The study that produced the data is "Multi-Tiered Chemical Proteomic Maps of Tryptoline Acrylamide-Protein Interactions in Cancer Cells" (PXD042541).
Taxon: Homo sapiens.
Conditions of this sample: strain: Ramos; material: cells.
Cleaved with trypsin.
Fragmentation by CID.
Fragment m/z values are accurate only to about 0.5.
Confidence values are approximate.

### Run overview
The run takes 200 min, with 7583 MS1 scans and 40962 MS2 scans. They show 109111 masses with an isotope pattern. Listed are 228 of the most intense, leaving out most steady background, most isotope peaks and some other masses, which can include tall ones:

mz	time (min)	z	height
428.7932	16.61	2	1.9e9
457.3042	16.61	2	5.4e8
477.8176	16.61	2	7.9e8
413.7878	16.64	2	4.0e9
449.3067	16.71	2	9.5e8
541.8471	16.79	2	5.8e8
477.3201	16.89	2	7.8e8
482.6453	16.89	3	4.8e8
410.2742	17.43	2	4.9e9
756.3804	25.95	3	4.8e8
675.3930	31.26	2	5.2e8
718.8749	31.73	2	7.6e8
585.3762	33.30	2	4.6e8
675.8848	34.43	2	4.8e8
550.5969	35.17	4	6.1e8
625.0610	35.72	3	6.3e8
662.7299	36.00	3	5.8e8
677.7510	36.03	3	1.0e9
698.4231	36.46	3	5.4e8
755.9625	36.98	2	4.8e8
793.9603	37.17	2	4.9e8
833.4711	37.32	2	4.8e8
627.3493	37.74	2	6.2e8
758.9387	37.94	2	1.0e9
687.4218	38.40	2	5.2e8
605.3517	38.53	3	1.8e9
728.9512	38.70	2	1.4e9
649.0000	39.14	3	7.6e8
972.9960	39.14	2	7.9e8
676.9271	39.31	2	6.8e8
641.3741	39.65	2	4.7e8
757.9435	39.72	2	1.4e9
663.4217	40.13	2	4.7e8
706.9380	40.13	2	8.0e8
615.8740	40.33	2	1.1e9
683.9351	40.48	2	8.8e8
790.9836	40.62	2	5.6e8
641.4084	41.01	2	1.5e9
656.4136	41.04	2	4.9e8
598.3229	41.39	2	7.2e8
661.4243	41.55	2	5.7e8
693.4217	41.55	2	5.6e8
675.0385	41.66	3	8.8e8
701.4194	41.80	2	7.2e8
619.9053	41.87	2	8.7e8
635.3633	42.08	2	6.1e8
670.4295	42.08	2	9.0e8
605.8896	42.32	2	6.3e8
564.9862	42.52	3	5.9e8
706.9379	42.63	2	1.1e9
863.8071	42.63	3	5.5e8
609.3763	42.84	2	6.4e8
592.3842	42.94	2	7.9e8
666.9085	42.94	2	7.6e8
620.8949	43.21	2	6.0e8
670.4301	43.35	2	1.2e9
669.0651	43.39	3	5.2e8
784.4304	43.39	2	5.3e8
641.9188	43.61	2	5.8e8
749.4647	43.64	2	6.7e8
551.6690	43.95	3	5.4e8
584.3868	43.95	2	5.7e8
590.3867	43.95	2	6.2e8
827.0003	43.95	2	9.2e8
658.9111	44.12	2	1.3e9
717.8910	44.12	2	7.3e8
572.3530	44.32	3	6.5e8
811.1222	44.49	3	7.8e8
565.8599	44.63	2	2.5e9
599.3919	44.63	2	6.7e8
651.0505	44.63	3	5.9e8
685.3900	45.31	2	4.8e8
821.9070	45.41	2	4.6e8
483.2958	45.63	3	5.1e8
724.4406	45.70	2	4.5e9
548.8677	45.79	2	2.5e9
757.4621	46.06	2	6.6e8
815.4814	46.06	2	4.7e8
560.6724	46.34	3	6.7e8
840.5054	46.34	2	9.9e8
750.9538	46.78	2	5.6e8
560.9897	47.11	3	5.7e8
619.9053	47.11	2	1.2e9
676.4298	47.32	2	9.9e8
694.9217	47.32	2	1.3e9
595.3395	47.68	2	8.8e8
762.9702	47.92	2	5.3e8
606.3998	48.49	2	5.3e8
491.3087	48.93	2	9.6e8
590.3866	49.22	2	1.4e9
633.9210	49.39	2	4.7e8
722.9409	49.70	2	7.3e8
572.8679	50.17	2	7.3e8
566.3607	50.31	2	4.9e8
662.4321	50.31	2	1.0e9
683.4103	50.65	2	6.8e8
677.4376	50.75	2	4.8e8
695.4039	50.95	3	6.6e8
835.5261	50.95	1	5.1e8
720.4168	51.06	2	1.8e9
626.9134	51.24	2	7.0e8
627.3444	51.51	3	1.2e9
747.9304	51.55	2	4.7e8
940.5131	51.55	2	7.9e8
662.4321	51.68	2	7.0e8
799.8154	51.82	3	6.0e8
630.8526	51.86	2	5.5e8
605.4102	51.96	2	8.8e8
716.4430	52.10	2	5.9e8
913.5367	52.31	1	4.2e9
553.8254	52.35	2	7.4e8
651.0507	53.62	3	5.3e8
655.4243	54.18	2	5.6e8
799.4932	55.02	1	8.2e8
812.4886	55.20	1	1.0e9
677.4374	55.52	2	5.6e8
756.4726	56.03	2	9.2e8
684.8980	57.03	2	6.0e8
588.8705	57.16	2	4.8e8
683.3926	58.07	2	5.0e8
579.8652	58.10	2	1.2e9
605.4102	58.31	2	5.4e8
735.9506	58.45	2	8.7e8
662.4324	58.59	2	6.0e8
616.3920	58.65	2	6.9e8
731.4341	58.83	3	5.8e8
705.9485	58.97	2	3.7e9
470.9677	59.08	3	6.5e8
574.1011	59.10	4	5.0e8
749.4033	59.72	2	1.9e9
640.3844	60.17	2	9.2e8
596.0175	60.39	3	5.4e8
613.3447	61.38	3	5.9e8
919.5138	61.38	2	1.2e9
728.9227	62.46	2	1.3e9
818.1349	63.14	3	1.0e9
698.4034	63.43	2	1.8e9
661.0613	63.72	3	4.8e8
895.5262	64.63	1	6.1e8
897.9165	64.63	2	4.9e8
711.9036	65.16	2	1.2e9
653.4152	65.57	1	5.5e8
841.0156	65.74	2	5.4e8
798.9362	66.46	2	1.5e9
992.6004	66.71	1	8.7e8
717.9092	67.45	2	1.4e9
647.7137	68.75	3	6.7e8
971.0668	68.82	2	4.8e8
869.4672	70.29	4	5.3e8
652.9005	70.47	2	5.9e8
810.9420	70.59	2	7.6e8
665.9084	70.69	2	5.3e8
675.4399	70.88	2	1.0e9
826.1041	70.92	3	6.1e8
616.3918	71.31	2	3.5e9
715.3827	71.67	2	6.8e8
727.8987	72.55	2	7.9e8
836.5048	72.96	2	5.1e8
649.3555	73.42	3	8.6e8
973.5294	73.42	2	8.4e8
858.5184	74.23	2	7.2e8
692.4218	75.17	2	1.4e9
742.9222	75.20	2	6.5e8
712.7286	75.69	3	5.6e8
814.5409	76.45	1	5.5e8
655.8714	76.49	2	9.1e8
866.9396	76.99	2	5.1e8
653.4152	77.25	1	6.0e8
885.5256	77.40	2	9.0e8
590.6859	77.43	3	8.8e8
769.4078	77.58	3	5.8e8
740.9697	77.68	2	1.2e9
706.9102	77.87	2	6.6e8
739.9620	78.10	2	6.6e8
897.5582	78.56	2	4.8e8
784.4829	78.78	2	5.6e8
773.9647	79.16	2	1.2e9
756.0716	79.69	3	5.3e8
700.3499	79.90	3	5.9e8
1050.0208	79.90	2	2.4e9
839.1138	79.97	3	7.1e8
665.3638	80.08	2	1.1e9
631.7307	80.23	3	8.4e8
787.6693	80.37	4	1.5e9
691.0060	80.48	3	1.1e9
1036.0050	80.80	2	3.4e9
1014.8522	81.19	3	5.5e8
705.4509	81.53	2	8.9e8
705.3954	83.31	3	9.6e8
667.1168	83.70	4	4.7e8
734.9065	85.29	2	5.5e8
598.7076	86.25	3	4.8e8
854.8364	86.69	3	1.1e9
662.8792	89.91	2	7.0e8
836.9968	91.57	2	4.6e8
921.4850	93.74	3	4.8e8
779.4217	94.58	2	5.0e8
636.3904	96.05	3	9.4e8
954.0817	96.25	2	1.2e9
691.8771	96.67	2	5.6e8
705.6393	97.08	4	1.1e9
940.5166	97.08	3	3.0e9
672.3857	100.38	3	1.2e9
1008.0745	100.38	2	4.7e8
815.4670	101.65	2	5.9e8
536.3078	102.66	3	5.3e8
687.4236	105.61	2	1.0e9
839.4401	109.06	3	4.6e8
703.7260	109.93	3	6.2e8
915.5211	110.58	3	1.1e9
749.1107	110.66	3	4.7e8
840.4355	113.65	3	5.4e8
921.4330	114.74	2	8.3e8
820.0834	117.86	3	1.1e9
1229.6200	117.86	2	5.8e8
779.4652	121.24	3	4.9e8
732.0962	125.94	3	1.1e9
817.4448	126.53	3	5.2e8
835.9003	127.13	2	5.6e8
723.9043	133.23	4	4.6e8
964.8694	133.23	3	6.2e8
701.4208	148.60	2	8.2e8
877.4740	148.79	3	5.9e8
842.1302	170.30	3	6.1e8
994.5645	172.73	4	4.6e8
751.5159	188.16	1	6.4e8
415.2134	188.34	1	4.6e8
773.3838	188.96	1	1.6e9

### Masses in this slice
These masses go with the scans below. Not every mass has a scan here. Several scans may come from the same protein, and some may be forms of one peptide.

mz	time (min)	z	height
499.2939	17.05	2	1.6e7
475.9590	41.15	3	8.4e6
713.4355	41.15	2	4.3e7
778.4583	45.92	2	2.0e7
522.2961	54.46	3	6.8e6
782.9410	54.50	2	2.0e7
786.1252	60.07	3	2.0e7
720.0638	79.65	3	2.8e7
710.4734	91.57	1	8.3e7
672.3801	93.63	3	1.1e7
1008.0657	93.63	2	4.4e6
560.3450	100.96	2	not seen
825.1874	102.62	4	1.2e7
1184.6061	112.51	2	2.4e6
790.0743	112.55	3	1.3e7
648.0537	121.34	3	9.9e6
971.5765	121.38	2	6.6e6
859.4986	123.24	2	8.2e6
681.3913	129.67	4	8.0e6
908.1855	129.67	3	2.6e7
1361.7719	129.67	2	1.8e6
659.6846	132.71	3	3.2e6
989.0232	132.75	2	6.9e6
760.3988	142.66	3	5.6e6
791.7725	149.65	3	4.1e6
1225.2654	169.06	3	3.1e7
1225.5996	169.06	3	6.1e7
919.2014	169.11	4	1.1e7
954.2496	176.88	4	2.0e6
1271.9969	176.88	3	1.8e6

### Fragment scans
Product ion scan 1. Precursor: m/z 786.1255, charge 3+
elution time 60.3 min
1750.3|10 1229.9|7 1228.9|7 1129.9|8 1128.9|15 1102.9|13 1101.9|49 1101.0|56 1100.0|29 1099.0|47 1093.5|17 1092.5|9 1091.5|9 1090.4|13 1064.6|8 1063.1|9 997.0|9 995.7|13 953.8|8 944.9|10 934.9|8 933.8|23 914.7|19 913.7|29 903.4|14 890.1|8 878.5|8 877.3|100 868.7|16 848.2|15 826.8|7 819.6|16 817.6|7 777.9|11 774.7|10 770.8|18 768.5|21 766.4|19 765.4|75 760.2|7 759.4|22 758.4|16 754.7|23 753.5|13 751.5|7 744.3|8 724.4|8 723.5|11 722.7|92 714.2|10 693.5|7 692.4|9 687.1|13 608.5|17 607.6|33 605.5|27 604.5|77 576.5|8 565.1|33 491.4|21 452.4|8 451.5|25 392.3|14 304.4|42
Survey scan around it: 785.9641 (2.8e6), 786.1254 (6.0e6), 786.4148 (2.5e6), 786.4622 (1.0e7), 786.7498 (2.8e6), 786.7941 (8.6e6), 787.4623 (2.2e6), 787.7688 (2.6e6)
Hits: {"(+304.21)-SVLPPDGNGSPVLPDK(+304.21)R": "very strong, 99%"}
Identified fragments: y2²⁺ 304.4; b1 392.3; b2 491.4; y7²⁺ 565.1; a3 576.5; b3 604.5; b3 isotope 605.5; y2 607.6; y11²⁺ or y3 722.7; y4 819.6; y14²⁺ 877.3; b6 913.7; y15²⁺ 933.8; y7 1128.9; y7 isotope 1129.9; b10 1228.9

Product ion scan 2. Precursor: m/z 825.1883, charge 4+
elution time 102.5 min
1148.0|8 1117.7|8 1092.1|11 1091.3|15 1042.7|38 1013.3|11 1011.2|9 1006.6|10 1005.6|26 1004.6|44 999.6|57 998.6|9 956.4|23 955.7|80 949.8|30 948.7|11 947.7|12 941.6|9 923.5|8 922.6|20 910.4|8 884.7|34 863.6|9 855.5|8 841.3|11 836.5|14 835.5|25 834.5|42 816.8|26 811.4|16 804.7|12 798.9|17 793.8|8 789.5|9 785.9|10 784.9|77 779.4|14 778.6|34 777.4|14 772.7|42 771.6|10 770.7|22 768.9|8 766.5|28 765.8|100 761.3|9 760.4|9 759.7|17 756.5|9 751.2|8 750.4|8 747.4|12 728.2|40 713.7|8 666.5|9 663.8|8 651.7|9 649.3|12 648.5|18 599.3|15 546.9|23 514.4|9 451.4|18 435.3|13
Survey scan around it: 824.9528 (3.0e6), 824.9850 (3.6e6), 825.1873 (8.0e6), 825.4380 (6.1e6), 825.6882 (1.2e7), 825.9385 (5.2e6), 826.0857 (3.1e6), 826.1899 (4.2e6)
Hits: {"(+304.21)-SHSTEPGLVLTLGQGDVGQLGLGENVMER": "strong, 90%"}
Identified fragments: y3 435.3; y5 648.5; b10²⁺ 663.8; b12²⁺ 770.7; y6 777.4; y7 834.5; y7 isotope 835.5; y8 947.7; b17²⁺ 998.6; y9 1004.6; y9 isotope 1005.6; b19²⁺ 1091.3; y10 1117.7; b20²⁺ 1148.0

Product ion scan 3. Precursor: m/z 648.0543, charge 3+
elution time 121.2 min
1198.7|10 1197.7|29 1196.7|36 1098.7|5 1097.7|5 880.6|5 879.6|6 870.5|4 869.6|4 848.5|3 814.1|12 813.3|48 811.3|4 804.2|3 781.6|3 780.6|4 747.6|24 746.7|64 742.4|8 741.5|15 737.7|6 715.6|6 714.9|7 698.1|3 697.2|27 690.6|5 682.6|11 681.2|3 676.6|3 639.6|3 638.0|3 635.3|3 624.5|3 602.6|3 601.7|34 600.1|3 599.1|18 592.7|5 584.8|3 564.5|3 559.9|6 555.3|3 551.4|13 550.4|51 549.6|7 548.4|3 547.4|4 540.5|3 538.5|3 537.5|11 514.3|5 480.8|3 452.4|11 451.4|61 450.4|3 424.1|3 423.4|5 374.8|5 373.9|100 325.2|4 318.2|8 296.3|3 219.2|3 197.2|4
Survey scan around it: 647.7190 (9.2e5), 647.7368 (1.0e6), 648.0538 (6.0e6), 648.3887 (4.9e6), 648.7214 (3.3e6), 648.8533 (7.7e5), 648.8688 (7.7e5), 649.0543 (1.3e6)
Hits: {"SMVPVQVQLDVPVVK(+304.21)": "very strong, 99%"}
Identified fragments: b2 219.2; b3 318.2; y4²⁺ 373.9; y5²⁺ 423.4; y1 451.4; y1 isotope 452.4; y6²⁺ 480.8; b5 514.3; y7²⁺ 537.5; y2 550.4; y2 isotope 551.4; b11²⁺ 599.1; y8²⁺ 601.7; b13²⁺ 697.2; b7 741.5; b7 isotope 742.4; y4 or b14²⁺ 746.7; y12²⁺ 813.3; b8 869.6; b10 1097.7; b11 1196.7; b11 isotope 1197.7

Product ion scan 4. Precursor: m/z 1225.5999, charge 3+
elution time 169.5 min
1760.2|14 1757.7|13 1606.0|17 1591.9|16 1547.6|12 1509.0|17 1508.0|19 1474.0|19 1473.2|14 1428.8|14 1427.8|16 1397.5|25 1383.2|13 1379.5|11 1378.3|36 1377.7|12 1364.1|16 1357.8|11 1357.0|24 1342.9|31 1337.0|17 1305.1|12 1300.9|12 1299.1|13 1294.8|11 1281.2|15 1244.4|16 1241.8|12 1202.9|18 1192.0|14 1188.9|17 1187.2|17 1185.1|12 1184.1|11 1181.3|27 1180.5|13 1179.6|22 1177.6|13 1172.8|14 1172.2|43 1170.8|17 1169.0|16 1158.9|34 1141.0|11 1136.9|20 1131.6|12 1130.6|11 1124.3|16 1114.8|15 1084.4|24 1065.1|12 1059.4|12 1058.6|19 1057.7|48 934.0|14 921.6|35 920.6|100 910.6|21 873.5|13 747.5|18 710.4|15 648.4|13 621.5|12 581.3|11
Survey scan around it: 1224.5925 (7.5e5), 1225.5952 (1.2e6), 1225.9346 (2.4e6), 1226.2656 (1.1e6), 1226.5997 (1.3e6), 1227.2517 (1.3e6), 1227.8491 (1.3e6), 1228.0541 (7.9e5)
Hits: {"(+304.21)-DVEVYGFDYDYTLAQYADALHPEIFSTAR selected as M+1": "weak, 60%", "(+304.21)-DVEVYGFDYDYTLAQ(+0.98)YADALHPEIFSTAR": "very weak, 20%"}
Either deamidation, or the instrument picked a heavier isotope.
Identified fragments, taking the likeliest candidate: y5 581.3; y11²⁺ 621.5; b3 648.4; b4 747.5; b5 910.6; y8 920.6; y8 isotope 921.6; y9 1057.7; y9 isotope 1058.6; y19²⁺ 1084.4; b7 1114.8; b16²⁺ 1124.3; y10 1170.8; y11 1241.8; b21²⁺ 1377.7; y13 1427.8; y13 isotope 1428.8; b24²⁺ 1547.6

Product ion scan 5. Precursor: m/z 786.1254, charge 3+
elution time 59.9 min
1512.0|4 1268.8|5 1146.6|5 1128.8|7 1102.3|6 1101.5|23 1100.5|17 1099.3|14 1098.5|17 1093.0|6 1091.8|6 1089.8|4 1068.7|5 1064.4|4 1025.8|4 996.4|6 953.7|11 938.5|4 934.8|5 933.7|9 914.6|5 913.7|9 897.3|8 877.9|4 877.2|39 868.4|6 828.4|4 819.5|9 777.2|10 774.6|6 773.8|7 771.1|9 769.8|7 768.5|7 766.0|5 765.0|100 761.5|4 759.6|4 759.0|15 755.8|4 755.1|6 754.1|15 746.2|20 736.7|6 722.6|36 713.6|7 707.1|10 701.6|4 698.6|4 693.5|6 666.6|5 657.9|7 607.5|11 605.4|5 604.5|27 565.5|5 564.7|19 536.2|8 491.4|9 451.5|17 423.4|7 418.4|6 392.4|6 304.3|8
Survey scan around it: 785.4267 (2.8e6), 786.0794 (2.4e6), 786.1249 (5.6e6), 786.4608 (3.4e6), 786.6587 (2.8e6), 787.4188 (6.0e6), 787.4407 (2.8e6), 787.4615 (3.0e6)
Same precursor as scan 1 and at about the same time. Shared peaks include scan 1's b3, b6, y2, y2²⁺, y4, y7, y14²⁺ and y15²⁺.
Hits: {"(+304.21)-SVLPPDGNGSPVLPDK(+304.21)R": "very strong, 99%"}
Identified fragments: y2²⁺ 304.3; b1 392.4; b2 491.4; b3 604.5; b3 isotope 605.4; y2 607.5; b4 701.6; y3 or y11²⁺ 722.6; y12-H2O²⁺ 771.1; y4 819.5; y13²⁺ 828.4; y14²⁺ 877.2; b6 913.7; y15²⁺ 933.7; b16²⁺ 1091.8; y7 1128.8

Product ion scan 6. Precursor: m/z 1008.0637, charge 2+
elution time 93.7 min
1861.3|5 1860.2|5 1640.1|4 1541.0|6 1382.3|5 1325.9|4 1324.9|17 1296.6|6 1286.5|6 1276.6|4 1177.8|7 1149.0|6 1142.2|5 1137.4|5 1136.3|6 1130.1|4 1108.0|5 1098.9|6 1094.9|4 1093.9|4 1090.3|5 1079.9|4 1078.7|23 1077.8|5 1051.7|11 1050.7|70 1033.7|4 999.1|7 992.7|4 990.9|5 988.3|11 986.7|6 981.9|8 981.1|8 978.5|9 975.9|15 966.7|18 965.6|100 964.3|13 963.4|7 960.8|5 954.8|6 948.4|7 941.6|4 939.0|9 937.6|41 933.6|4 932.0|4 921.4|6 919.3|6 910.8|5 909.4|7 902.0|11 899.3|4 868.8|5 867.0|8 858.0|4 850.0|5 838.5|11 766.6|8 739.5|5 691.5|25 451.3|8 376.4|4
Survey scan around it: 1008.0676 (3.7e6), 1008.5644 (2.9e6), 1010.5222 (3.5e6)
Hits: {"(+304.21)-AVTDFVIPEC(+57.02)QK(+304.21)": "very strong, 99%"}
Identified fragments: b1 376.4; y1 451.3; b4 691.5; y3 739.5; b5 838.5; b6 937.6; y5 965.6; y5 isotope 966.7; precursor-H2O²⁺ 999.1; b7-NH3 1033.7; b7 1050.7; b7 isotope 1051.7; y6 1078.7; y6 isotope 1079.9; y7 1177.8; y8 1324.9; y8 isotope 1325.9; y10 1541.0; y11 1640.1

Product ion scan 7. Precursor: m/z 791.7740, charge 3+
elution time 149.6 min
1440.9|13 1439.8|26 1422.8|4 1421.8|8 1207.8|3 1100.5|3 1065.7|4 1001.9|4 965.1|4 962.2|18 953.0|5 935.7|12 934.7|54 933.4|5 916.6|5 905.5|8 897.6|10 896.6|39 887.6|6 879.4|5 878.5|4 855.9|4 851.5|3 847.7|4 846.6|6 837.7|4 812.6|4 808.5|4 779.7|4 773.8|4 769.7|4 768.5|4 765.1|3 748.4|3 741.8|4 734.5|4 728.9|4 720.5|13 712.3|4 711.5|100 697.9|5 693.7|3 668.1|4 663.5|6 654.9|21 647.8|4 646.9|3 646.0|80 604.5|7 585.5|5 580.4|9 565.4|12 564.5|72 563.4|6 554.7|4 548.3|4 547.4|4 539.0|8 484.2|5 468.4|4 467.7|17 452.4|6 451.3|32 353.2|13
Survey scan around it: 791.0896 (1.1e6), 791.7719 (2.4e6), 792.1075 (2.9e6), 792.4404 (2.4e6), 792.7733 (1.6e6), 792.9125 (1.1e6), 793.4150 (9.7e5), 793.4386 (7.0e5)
Hits: {"(+304.21)-LEEAMSELTMPSSVLK(+304.21)": "very strong, 99%"}
Identified fragments: y1 451.3; y1 isotope 452.4; y6²⁺ 467.7; y2 564.5; y2 isotope 565.4; b8²⁺ 604.5; b9-H2O²⁺ 646.0; b9²⁺ 654.9; y3 663.5; b10-H2O²⁺ 711.5; b10²⁺ 720.5; y11²⁺ 748.4; b12²⁺ 812.6; y5 837.7; b5 878.5; b14-H2O²⁺ 896.6; y6-H2O 916.6; y6 934.7; y6 isotope 935.7; b15-H2O²⁺ 953.0; b15²⁺ 962.2; y7 1065.7; b8 1207.8; b10 1439.8; b10 isotope 1440.9

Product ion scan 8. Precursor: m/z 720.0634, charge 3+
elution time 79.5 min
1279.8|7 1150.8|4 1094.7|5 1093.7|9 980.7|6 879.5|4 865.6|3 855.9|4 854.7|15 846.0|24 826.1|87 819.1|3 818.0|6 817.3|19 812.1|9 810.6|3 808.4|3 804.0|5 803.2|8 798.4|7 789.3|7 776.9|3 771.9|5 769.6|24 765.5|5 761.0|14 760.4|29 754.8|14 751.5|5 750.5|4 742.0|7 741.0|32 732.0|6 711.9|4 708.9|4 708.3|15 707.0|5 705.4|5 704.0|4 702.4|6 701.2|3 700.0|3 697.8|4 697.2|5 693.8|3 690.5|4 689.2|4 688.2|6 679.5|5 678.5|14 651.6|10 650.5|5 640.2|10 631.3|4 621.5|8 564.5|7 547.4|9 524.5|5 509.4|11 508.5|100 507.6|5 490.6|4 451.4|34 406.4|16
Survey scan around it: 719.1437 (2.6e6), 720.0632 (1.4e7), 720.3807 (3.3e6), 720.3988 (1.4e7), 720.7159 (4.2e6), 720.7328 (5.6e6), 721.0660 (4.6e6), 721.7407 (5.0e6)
Hits: {"(+304.21)-TPFNTDLGENSGIGK(+304.21)": "very strong, 99%"}
Identified fragments: b1 406.4; y1 451.4; y2 508.5; y2 isotope 509.4; b7²⁺ 547.4; y3 621.5; b9²⁺ 640.2; b3 650.5; y4 678.5; y4 isotope 679.5; b11-H2O²⁺ 732.0; b11²⁺ 741.0; y12²⁺ 754.8; b12-H2O²⁺ 760.4; y5 765.5; b12²⁺ 769.6; b13²⁺ 826.1; b14²⁺ 854.7; b5 865.6; b6 980.7; b7 1093.7; b7 isotope 1094.7; b8 1150.8; b9 1279.8

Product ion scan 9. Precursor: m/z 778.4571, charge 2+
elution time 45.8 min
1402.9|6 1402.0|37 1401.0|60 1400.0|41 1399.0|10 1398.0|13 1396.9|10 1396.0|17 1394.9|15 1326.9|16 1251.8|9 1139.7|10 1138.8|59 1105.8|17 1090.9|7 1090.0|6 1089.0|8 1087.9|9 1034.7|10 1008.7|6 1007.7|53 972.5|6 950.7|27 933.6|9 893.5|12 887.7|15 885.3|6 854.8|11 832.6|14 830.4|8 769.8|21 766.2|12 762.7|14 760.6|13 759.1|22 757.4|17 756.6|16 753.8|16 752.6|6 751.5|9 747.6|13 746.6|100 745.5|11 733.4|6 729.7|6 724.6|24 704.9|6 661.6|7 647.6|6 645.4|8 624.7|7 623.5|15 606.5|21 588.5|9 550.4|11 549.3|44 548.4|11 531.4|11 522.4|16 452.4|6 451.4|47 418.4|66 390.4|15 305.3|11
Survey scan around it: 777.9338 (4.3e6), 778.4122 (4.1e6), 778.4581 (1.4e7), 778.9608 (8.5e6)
Hits: {"(+304.21)-LMGPETTAK(+304.21)": "very strong, 99%"}
Identified fragments: a1 390.4; b1 418.4; y1 451.4; y1 isotope 452.4; y2 522.4; b2-H2O 531.4; b2 549.3; b2 isotope 550.4; b3-H2O 588.5; b3 606.5; y3 623.5; y4 724.6; precursor-H2O²⁺ 769.8; b5 832.6; b6 933.6; y6 950.7; y7 1007.7; y7 isotope 1008.7; b7 1034.7; b8 1105.8; y8 1138.8; y8 isotope 1139.7

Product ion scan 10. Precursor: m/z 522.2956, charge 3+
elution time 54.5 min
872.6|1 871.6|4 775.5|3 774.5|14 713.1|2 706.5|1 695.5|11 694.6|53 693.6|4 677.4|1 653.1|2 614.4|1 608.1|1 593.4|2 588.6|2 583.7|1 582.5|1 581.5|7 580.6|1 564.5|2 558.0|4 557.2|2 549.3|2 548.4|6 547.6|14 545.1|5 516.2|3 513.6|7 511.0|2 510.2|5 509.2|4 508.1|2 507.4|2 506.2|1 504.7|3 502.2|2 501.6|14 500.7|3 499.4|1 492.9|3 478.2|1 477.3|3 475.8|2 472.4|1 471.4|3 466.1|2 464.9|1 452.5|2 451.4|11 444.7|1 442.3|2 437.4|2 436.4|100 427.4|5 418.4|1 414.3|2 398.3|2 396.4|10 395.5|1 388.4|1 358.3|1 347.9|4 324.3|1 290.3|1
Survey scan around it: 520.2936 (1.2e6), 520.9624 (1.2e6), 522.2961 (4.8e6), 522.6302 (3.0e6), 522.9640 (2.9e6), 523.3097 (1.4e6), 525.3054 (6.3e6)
Hits: {"(+304.21)-IYLPPEASSQR": "very strong, 99%"}
Identified fragments: b4²⁺ 396.4; y8²⁺ 436.4; y4 477.3; y9²⁺ 492.9; b7²⁺ 545.1; b2 581.5; b2 isotope 582.5; b3 694.6; b3 isotope 695.5; y7 774.5; y7 isotope 775.5; y8 871.6; y8 isotope 872.6

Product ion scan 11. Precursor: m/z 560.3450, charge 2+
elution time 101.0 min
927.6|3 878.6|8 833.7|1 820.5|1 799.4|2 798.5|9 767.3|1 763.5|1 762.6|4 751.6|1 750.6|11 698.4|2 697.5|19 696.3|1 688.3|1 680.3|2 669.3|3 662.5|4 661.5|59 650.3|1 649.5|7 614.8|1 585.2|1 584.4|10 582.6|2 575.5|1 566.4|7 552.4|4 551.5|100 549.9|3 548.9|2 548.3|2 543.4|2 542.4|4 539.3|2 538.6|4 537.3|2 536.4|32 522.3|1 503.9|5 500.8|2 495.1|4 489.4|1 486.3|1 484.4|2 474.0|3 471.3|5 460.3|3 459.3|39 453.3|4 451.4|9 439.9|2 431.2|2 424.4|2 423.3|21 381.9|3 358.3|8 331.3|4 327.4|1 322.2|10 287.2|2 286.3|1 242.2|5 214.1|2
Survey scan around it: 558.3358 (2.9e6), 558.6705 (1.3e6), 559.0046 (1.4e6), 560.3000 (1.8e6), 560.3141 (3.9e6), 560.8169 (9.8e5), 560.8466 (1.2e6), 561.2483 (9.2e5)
Hits: {"(+42.01)-MIATPLK(+304.21)": "strong, 95%"}
Identified fragments: b3 358.3; y4²⁺ 381.9; y1 451.4; b4 459.3; b4 isotope 460.3; y6²⁺ 474.0; precursor-H2O²⁺ 551.5; y3 661.5; y3 isotope 662.5; b6 669.3; y4 762.6; y4 isotope 763.5

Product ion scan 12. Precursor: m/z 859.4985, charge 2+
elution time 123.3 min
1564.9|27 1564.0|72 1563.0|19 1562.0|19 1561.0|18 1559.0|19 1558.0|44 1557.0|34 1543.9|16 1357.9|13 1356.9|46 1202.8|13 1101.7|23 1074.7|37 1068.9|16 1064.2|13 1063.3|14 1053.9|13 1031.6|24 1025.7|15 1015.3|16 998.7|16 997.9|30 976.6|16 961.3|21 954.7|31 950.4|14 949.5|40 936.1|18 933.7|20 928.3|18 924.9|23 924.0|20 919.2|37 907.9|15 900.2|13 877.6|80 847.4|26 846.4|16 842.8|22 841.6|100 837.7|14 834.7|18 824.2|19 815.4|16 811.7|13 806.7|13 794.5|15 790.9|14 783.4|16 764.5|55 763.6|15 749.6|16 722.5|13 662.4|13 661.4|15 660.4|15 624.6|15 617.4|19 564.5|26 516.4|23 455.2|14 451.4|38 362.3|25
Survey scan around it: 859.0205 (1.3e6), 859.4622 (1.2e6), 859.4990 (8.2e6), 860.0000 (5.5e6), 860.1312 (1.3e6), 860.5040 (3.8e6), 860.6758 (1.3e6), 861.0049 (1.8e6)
Hits: {"(+304.21)-GPSAFIPVEEVLR": "very strong, 99%"}
Identified fragments: b1 362.3; y4 516.4; b4 617.4; b5 764.5; y7 841.6; b6 877.6; y8 954.7; y9 1101.7; b9 1202.8; y12 1356.9; y12 isotope 1357.9; b12 1543.9

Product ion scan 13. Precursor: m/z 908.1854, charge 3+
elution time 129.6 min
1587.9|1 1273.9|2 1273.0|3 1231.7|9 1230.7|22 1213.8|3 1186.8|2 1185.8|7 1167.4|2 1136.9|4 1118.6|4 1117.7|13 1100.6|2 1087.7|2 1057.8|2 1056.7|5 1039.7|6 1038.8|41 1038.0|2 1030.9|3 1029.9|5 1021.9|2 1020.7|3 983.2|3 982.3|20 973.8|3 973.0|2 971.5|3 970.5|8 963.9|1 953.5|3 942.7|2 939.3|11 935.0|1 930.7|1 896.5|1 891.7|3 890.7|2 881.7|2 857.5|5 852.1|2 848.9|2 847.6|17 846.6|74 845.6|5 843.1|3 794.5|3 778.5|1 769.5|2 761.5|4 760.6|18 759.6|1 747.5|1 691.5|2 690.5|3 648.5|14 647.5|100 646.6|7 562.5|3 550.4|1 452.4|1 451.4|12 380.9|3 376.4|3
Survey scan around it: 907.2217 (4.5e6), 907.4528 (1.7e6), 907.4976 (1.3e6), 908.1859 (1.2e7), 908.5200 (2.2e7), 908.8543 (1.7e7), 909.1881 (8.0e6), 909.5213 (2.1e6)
Hits: {"(+304.21)-ASVQGVPLESSNNDIFLPVK(+304.21)": "very strong, 99%"}
Identified fragments: b1 376.4; y4²⁺ 380.9; y1 451.4; y1 isotope 452.4; b3 562.5; y3 647.5; y3 isotope 648.5; b4 690.5; b4 isotope 691.5; b5 747.5; y4 760.6; y4 isotope 761.5; b13²⁺ 794.5; b14-H2O²⁺ 843.1; b6 846.6; b6 isotope 847.6; y13-H2O²⁺ 881.7; y14²⁺ 939.3; b16²⁺ 982.3; y6 1020.7; y6 isotope 1021.9; b17²⁺ 1038.8; b8 1056.7; b8 isotope 1057.8; y7-H2O 1117.7; y7-H2O isotope 1118.6; b19²⁺ 1136.9; b9 1185.8; b9 isotope 1186.8; b13 1587.9

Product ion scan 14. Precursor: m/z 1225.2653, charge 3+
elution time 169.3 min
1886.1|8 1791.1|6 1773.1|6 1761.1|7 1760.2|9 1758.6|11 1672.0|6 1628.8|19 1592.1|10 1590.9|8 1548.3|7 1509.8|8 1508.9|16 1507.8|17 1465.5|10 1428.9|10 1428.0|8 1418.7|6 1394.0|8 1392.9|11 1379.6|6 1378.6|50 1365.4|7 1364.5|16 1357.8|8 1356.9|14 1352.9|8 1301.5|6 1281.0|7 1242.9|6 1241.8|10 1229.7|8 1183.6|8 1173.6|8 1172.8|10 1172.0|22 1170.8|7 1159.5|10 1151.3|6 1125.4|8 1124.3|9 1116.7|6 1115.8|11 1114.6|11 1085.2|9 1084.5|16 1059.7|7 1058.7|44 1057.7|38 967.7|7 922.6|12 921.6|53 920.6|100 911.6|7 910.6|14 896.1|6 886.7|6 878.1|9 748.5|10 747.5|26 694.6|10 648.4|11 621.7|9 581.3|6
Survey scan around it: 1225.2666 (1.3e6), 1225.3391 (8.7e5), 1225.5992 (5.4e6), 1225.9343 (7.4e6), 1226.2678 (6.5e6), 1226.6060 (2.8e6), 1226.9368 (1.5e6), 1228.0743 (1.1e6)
Hits: {"(+304.21)-DVEVYGFDYDYTLAQYADALHPEIFSTAR": "very strong, 99%"}
Identified fragments: y11²⁺ 621.7; b3 648.4; y6 694.6; b4 747.5; b4 isotope 748.5; b5 910.6; b5 isotope 911.6; y8 920.6; y8 isotope 921.6; b6 967.7; y9 1057.7; y19²⁺ 1084.5; b7 1114.6; b16²⁺ 1124.3; b17²⁺ 1159.5; y10 1170.8; b8 1229.7; y11 1241.8; y11 isotope 1242.9; y22²⁺ 1281.0; y12 1356.9; y12 isotope 1357.8; b9 1392.9; b9 isotope 1394.0; y13 1428.0; b10 1507.8; b10 isotope 1508.9; y14 1590.9; y16-NH3 1773.1; y17-NH3 1886.1

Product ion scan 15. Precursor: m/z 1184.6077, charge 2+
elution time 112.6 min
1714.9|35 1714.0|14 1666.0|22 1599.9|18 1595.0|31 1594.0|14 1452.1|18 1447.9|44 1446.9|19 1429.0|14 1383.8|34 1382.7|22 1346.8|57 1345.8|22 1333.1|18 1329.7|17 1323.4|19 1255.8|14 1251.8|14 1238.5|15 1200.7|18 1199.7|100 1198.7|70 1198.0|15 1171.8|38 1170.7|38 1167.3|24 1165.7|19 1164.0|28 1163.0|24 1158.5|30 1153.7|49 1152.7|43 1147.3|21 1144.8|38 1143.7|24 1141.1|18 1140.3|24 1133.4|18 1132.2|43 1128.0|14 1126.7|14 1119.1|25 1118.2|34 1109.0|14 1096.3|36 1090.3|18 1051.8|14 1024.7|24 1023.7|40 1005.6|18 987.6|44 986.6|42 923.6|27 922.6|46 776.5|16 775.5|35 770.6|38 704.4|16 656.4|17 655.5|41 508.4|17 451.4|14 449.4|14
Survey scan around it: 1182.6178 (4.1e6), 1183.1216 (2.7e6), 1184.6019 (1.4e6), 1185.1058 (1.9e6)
Hits: {"(+304.21)-GSPSAAFTFPDTDDFGK(+304.21)": "very strong, 99%"}
Identified fragments: b2 449.4; y1 451.4; y2 508.4; y3 655.5; y3 isotope 656.4; b5 704.4; y4 770.6; b6 775.5; b6 isotope 776.5; b7 922.6; b7 isotope 923.6; y6 986.6; b8-H2O 1005.6; b8 1023.7; b8 isotope 1024.7; b9 1170.7; y8 1198.7; y9 1345.8; b11 1382.7; y10 1446.9; y11 1594.0; b14 1714.0

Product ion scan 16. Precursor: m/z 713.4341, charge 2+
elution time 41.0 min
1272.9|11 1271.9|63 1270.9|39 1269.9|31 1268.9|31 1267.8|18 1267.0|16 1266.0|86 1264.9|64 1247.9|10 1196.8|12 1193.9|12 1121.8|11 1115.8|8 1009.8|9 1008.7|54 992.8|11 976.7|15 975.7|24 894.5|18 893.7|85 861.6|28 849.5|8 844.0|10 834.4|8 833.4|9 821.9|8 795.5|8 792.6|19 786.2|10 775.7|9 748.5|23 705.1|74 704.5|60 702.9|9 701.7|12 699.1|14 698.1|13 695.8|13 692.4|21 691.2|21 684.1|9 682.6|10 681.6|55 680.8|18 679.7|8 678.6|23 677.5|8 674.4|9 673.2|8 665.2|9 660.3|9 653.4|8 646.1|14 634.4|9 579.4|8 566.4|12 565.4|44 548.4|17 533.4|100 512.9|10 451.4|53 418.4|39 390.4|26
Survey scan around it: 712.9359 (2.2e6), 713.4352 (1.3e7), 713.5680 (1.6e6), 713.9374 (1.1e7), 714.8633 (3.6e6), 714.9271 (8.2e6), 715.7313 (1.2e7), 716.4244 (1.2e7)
Hits: {"(+304.21)-IDTNLNK(+304.21)": "very strong, 98%"}
Identified fragments: a1 390.4; b1 418.4; y1 451.4; b2 533.4; y2-NH3 548.4; y2 565.4; y2 isotope 566.4; b3 634.4; y3 678.6; y3 isotope 679.7; precursor-H2O²⁺ 704.5; b4 748.5; y4 792.6; b5 861.6; y5 893.7; y5 isotope 894.5; b6 975.7; b6 isotope 976.7; y6 1008.7; y6 isotope 1009.8

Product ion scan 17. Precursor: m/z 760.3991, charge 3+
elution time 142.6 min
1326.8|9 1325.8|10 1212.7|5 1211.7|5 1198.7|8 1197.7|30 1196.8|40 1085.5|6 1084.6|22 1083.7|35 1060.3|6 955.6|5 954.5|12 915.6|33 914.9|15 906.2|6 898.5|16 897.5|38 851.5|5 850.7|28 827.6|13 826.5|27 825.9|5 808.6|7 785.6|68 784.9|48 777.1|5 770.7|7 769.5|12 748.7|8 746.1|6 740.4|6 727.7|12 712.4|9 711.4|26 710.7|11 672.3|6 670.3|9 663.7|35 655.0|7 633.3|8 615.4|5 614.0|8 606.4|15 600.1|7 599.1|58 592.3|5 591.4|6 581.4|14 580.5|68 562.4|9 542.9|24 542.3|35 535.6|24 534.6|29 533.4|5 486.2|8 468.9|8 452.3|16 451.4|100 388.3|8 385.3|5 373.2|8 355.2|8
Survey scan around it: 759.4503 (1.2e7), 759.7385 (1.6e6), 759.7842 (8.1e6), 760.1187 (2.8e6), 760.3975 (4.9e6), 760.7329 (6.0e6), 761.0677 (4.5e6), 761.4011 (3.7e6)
Hits: {"(+304.21)-GLMYQWIEQDMEK(+304.21)": "very strong, 99%"}
Identified fragments: y1 451.4; y1 isotope 452.3; y6²⁺ or b6²⁺ 542.3; y2-H2O 562.4; y2 580.5; y2 isotope 581.4; y7²⁺ or b7²⁺ 599.1; b3 606.4; b8²⁺ 663.7; y3 711.4; y3 isotope 712.4; b9²⁺ 727.7; b4 769.5; b4 isotope 770.7; b10²⁺ 784.9; y4-H2O 808.6; y4 826.5; y4 isotope 827.6; b11²⁺ 850.7; b5 897.5; b5 isotope 898.5; b12-H2O²⁺ 906.2; b12²⁺ 914.9; y5 954.5; y5 isotope 955.6; y6 or b6 1083.7; y7 or b7 1196.8; b8 1325.8; b8 isotope 1326.8

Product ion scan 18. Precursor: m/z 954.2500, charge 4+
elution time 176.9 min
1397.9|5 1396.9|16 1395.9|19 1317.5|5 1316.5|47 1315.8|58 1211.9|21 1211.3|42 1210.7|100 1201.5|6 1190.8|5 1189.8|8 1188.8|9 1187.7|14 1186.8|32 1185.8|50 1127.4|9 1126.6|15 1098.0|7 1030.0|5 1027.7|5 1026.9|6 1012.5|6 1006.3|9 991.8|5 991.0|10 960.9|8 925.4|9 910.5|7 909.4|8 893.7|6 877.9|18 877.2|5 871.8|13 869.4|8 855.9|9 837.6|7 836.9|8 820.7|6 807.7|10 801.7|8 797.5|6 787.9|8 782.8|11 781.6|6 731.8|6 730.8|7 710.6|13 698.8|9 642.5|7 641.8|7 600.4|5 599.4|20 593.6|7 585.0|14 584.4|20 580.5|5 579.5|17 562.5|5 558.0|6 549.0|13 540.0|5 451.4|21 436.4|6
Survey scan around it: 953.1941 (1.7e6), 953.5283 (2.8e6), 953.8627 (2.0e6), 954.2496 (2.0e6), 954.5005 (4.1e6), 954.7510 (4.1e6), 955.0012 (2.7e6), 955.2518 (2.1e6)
Hits: {"(+304.21)-MYPTDDSAPLPAGTLDQPLFEVIQEAMQK(+304.21)": "very strong, 99%"}
Identified fragments: b1 436.4; y1 451.4; y2-NH3 562.5; y2 579.5; y2 isotope 580.5; b2 599.4; b2 isotope 600.4; y3 710.6; y4 781.6; b12²⁺ 782.8; b4 797.5; y11²⁺ 820.7; y5-NH3 893.7; b15-H2O²⁺ 909.4; y14²⁺ 991.0; y16²⁺ 1098.0; y17²⁺ 1126.6; b8 1185.8; b8 isotope 1186.8; b10 1395.9; b10 isotope 1396.9

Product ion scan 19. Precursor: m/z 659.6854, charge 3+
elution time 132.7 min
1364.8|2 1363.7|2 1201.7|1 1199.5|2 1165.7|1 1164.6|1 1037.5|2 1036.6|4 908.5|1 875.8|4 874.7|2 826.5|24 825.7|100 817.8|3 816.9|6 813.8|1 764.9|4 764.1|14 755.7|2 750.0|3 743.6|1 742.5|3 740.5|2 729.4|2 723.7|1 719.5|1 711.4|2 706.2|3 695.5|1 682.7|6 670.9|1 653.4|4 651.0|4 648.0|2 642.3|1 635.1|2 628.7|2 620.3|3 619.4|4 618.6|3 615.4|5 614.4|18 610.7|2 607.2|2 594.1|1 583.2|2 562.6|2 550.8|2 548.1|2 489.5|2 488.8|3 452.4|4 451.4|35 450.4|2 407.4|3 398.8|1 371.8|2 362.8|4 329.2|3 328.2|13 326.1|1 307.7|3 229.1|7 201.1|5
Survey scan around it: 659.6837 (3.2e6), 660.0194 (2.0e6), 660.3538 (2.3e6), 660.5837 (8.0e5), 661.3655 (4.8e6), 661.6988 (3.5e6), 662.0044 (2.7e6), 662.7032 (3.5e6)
Hits: {"DLVPDLSNFYAQYK(+304.21)": "very strong, 99%"}
Identified fragments: a2 201.1; b2 229.1; y2²⁺ 307.7; b3 328.2; y3²⁺ 371.8; y1 451.4; y1 isotope 452.4; y5²⁺ 488.8; y2 614.4; y2 isotope 615.4; b11²⁺ 618.6; y7²⁺ 619.4; b6 653.4; y3 742.5; y3 isotope 743.6; b13²⁺ 764.1; y11²⁺ 825.7; b10 1164.6; b12 1363.7; b12 isotope 1364.8

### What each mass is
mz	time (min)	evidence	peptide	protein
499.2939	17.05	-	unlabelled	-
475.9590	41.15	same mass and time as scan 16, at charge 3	(+304.21)-IDTNLNK(+304.21)	SDHB
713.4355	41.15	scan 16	(+304.21)-IDTNLNK(+304.21)	SDHB
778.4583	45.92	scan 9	(+304.21)-LMGPETTAK(+304.21)	AGL
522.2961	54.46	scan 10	(+304.21)-IYLPPEASSQR	MIS18BP1
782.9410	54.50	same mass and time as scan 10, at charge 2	(+304.21)-IYLPPEASSQR	MIS18BP1
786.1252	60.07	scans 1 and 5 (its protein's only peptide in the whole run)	(+304.21)-SVLPPDGNGSPVLPDK(+304.21)R	ARL6IP6 (rests on one peptide)
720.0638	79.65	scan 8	(+304.21)-TPFNTDLGENSGIGK(+304.21)	MIS18BP1
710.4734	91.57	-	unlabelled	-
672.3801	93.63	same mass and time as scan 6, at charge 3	(+304.21)-AVTDFVIPEC(+57.02)QK(+304.21)	MIS18BP1
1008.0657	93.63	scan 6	(+304.21)-AVTDFVIPEC(+57.02)QK(+304.21)	MIS18BP1
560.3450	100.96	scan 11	(+42.01)-MIATPLK(+304.21)	MIS18BP1
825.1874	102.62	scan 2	(+304.21)-SHSTEPGLVLTLGQGDVGQLGLGENVMER	RCC1
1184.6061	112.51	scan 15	(+304.21)-GSPSAAFTFPDTDDFGK(+304.21)	TTC7A
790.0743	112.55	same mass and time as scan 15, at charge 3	(+304.21)-GSPSAAFTFPDTDDFGK(+304.21)	TTC7A
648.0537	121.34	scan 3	SMVPVQVQLDVPVVK(+304.21)	RCC1
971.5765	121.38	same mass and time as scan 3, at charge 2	SMVPVQVQLDVPVVK(+304.21)	RCC1
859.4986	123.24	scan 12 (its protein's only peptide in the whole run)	(+304.21)-GPSAFIPVEEVLR	SESN2 (rests on one peptide)
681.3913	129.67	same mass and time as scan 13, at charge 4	(+304.21)-ASVQGVPLESSNNDIFLPVK(+304.21)	MIS18BP1
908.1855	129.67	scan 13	(+304.21)-ASVQGVPLESSNNDIFLPVK(+304.21)	MIS18BP1
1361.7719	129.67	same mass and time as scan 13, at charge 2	(+304.21)-ASVQGVPLESSNNDIFLPVK(+304.21)	MIS18BP1
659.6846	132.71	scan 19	DLVPDLSNFYAQYK(+304.21)	SDHB
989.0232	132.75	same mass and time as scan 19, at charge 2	DLVPDLSNFYAQYK(+304.21)	SDHB
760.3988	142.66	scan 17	(+304.21)-GLMYQWIEQDMEK(+304.21)	NT5DC2
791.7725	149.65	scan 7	(+304.21)-LEEAMSELTMPSSVLK(+304.21)	TTC7A
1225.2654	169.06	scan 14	(+304.21)-DVEVYGFDYDYTLAQYADALHPEIFSTAR	NT5DC2
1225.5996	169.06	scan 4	(+304.21)-DVEVYGFDYDYTLAQYADALHPEIFSTAR selected as M+1 (uncertain)	NT5DC2, if the peptide is right
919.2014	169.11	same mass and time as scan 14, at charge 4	(+304.21)-DVEVYGFDYDYTLAQYADALHPEIFSTAR	NT5DC2
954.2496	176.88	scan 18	(+304.21)-MYPTDDSAPLPAGTLDQPLFEVIQEAMQK(+304.21)	AGL
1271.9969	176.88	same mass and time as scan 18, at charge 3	(+304.21)-MYPTDDSAPLPAGTLDQPLFEVIQEAMQK(+304.21)	AGL

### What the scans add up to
- Scans 2 and 3: 2 peptides of Regulator of chromosome condensation (RCC1, P18754). These scans cover residues 29-57 and 162-176 of its 421 residues.
- Scans 6, 8, 10, 11 and 13: 5 peptides of Mis18-binding protein 1 (MIS18BP1, Q6P0N0). These scans cover residues 1-7, 11-21, 182-201, 677-688 and 1094-1108 of its 1132 residues.
- Scans 7 and 15: 2 peptides of Tetratricopeptide repeat protein 7A (TTC7A, Q9ULT0). These scans cover residues 50-66 and 685-700 of its 858 residues.
- Scans 9 and 18: 2 peptides of Glycogen debranching enzyme (AGL, P35573). These scans cover residues 1182-1210 and 1468-1476 of its 1532 residues.
- Scans 14 and 17: 2 peptides of 5'-nucleotidase domain-containing protein 2 (NT5DC2, Q9H857). These scans cover residues 66-94 and 230-242 of its 520 residues. Scan 4 may belong here too.
- Scans 16 and 19: 2 peptides of Succinate dehydrogenase [ubiquinone] iron-sulfur subunit, mitochondrial (SDHB, P21912). These scans cover residues 117-123 and 138-151 of its 280 residues.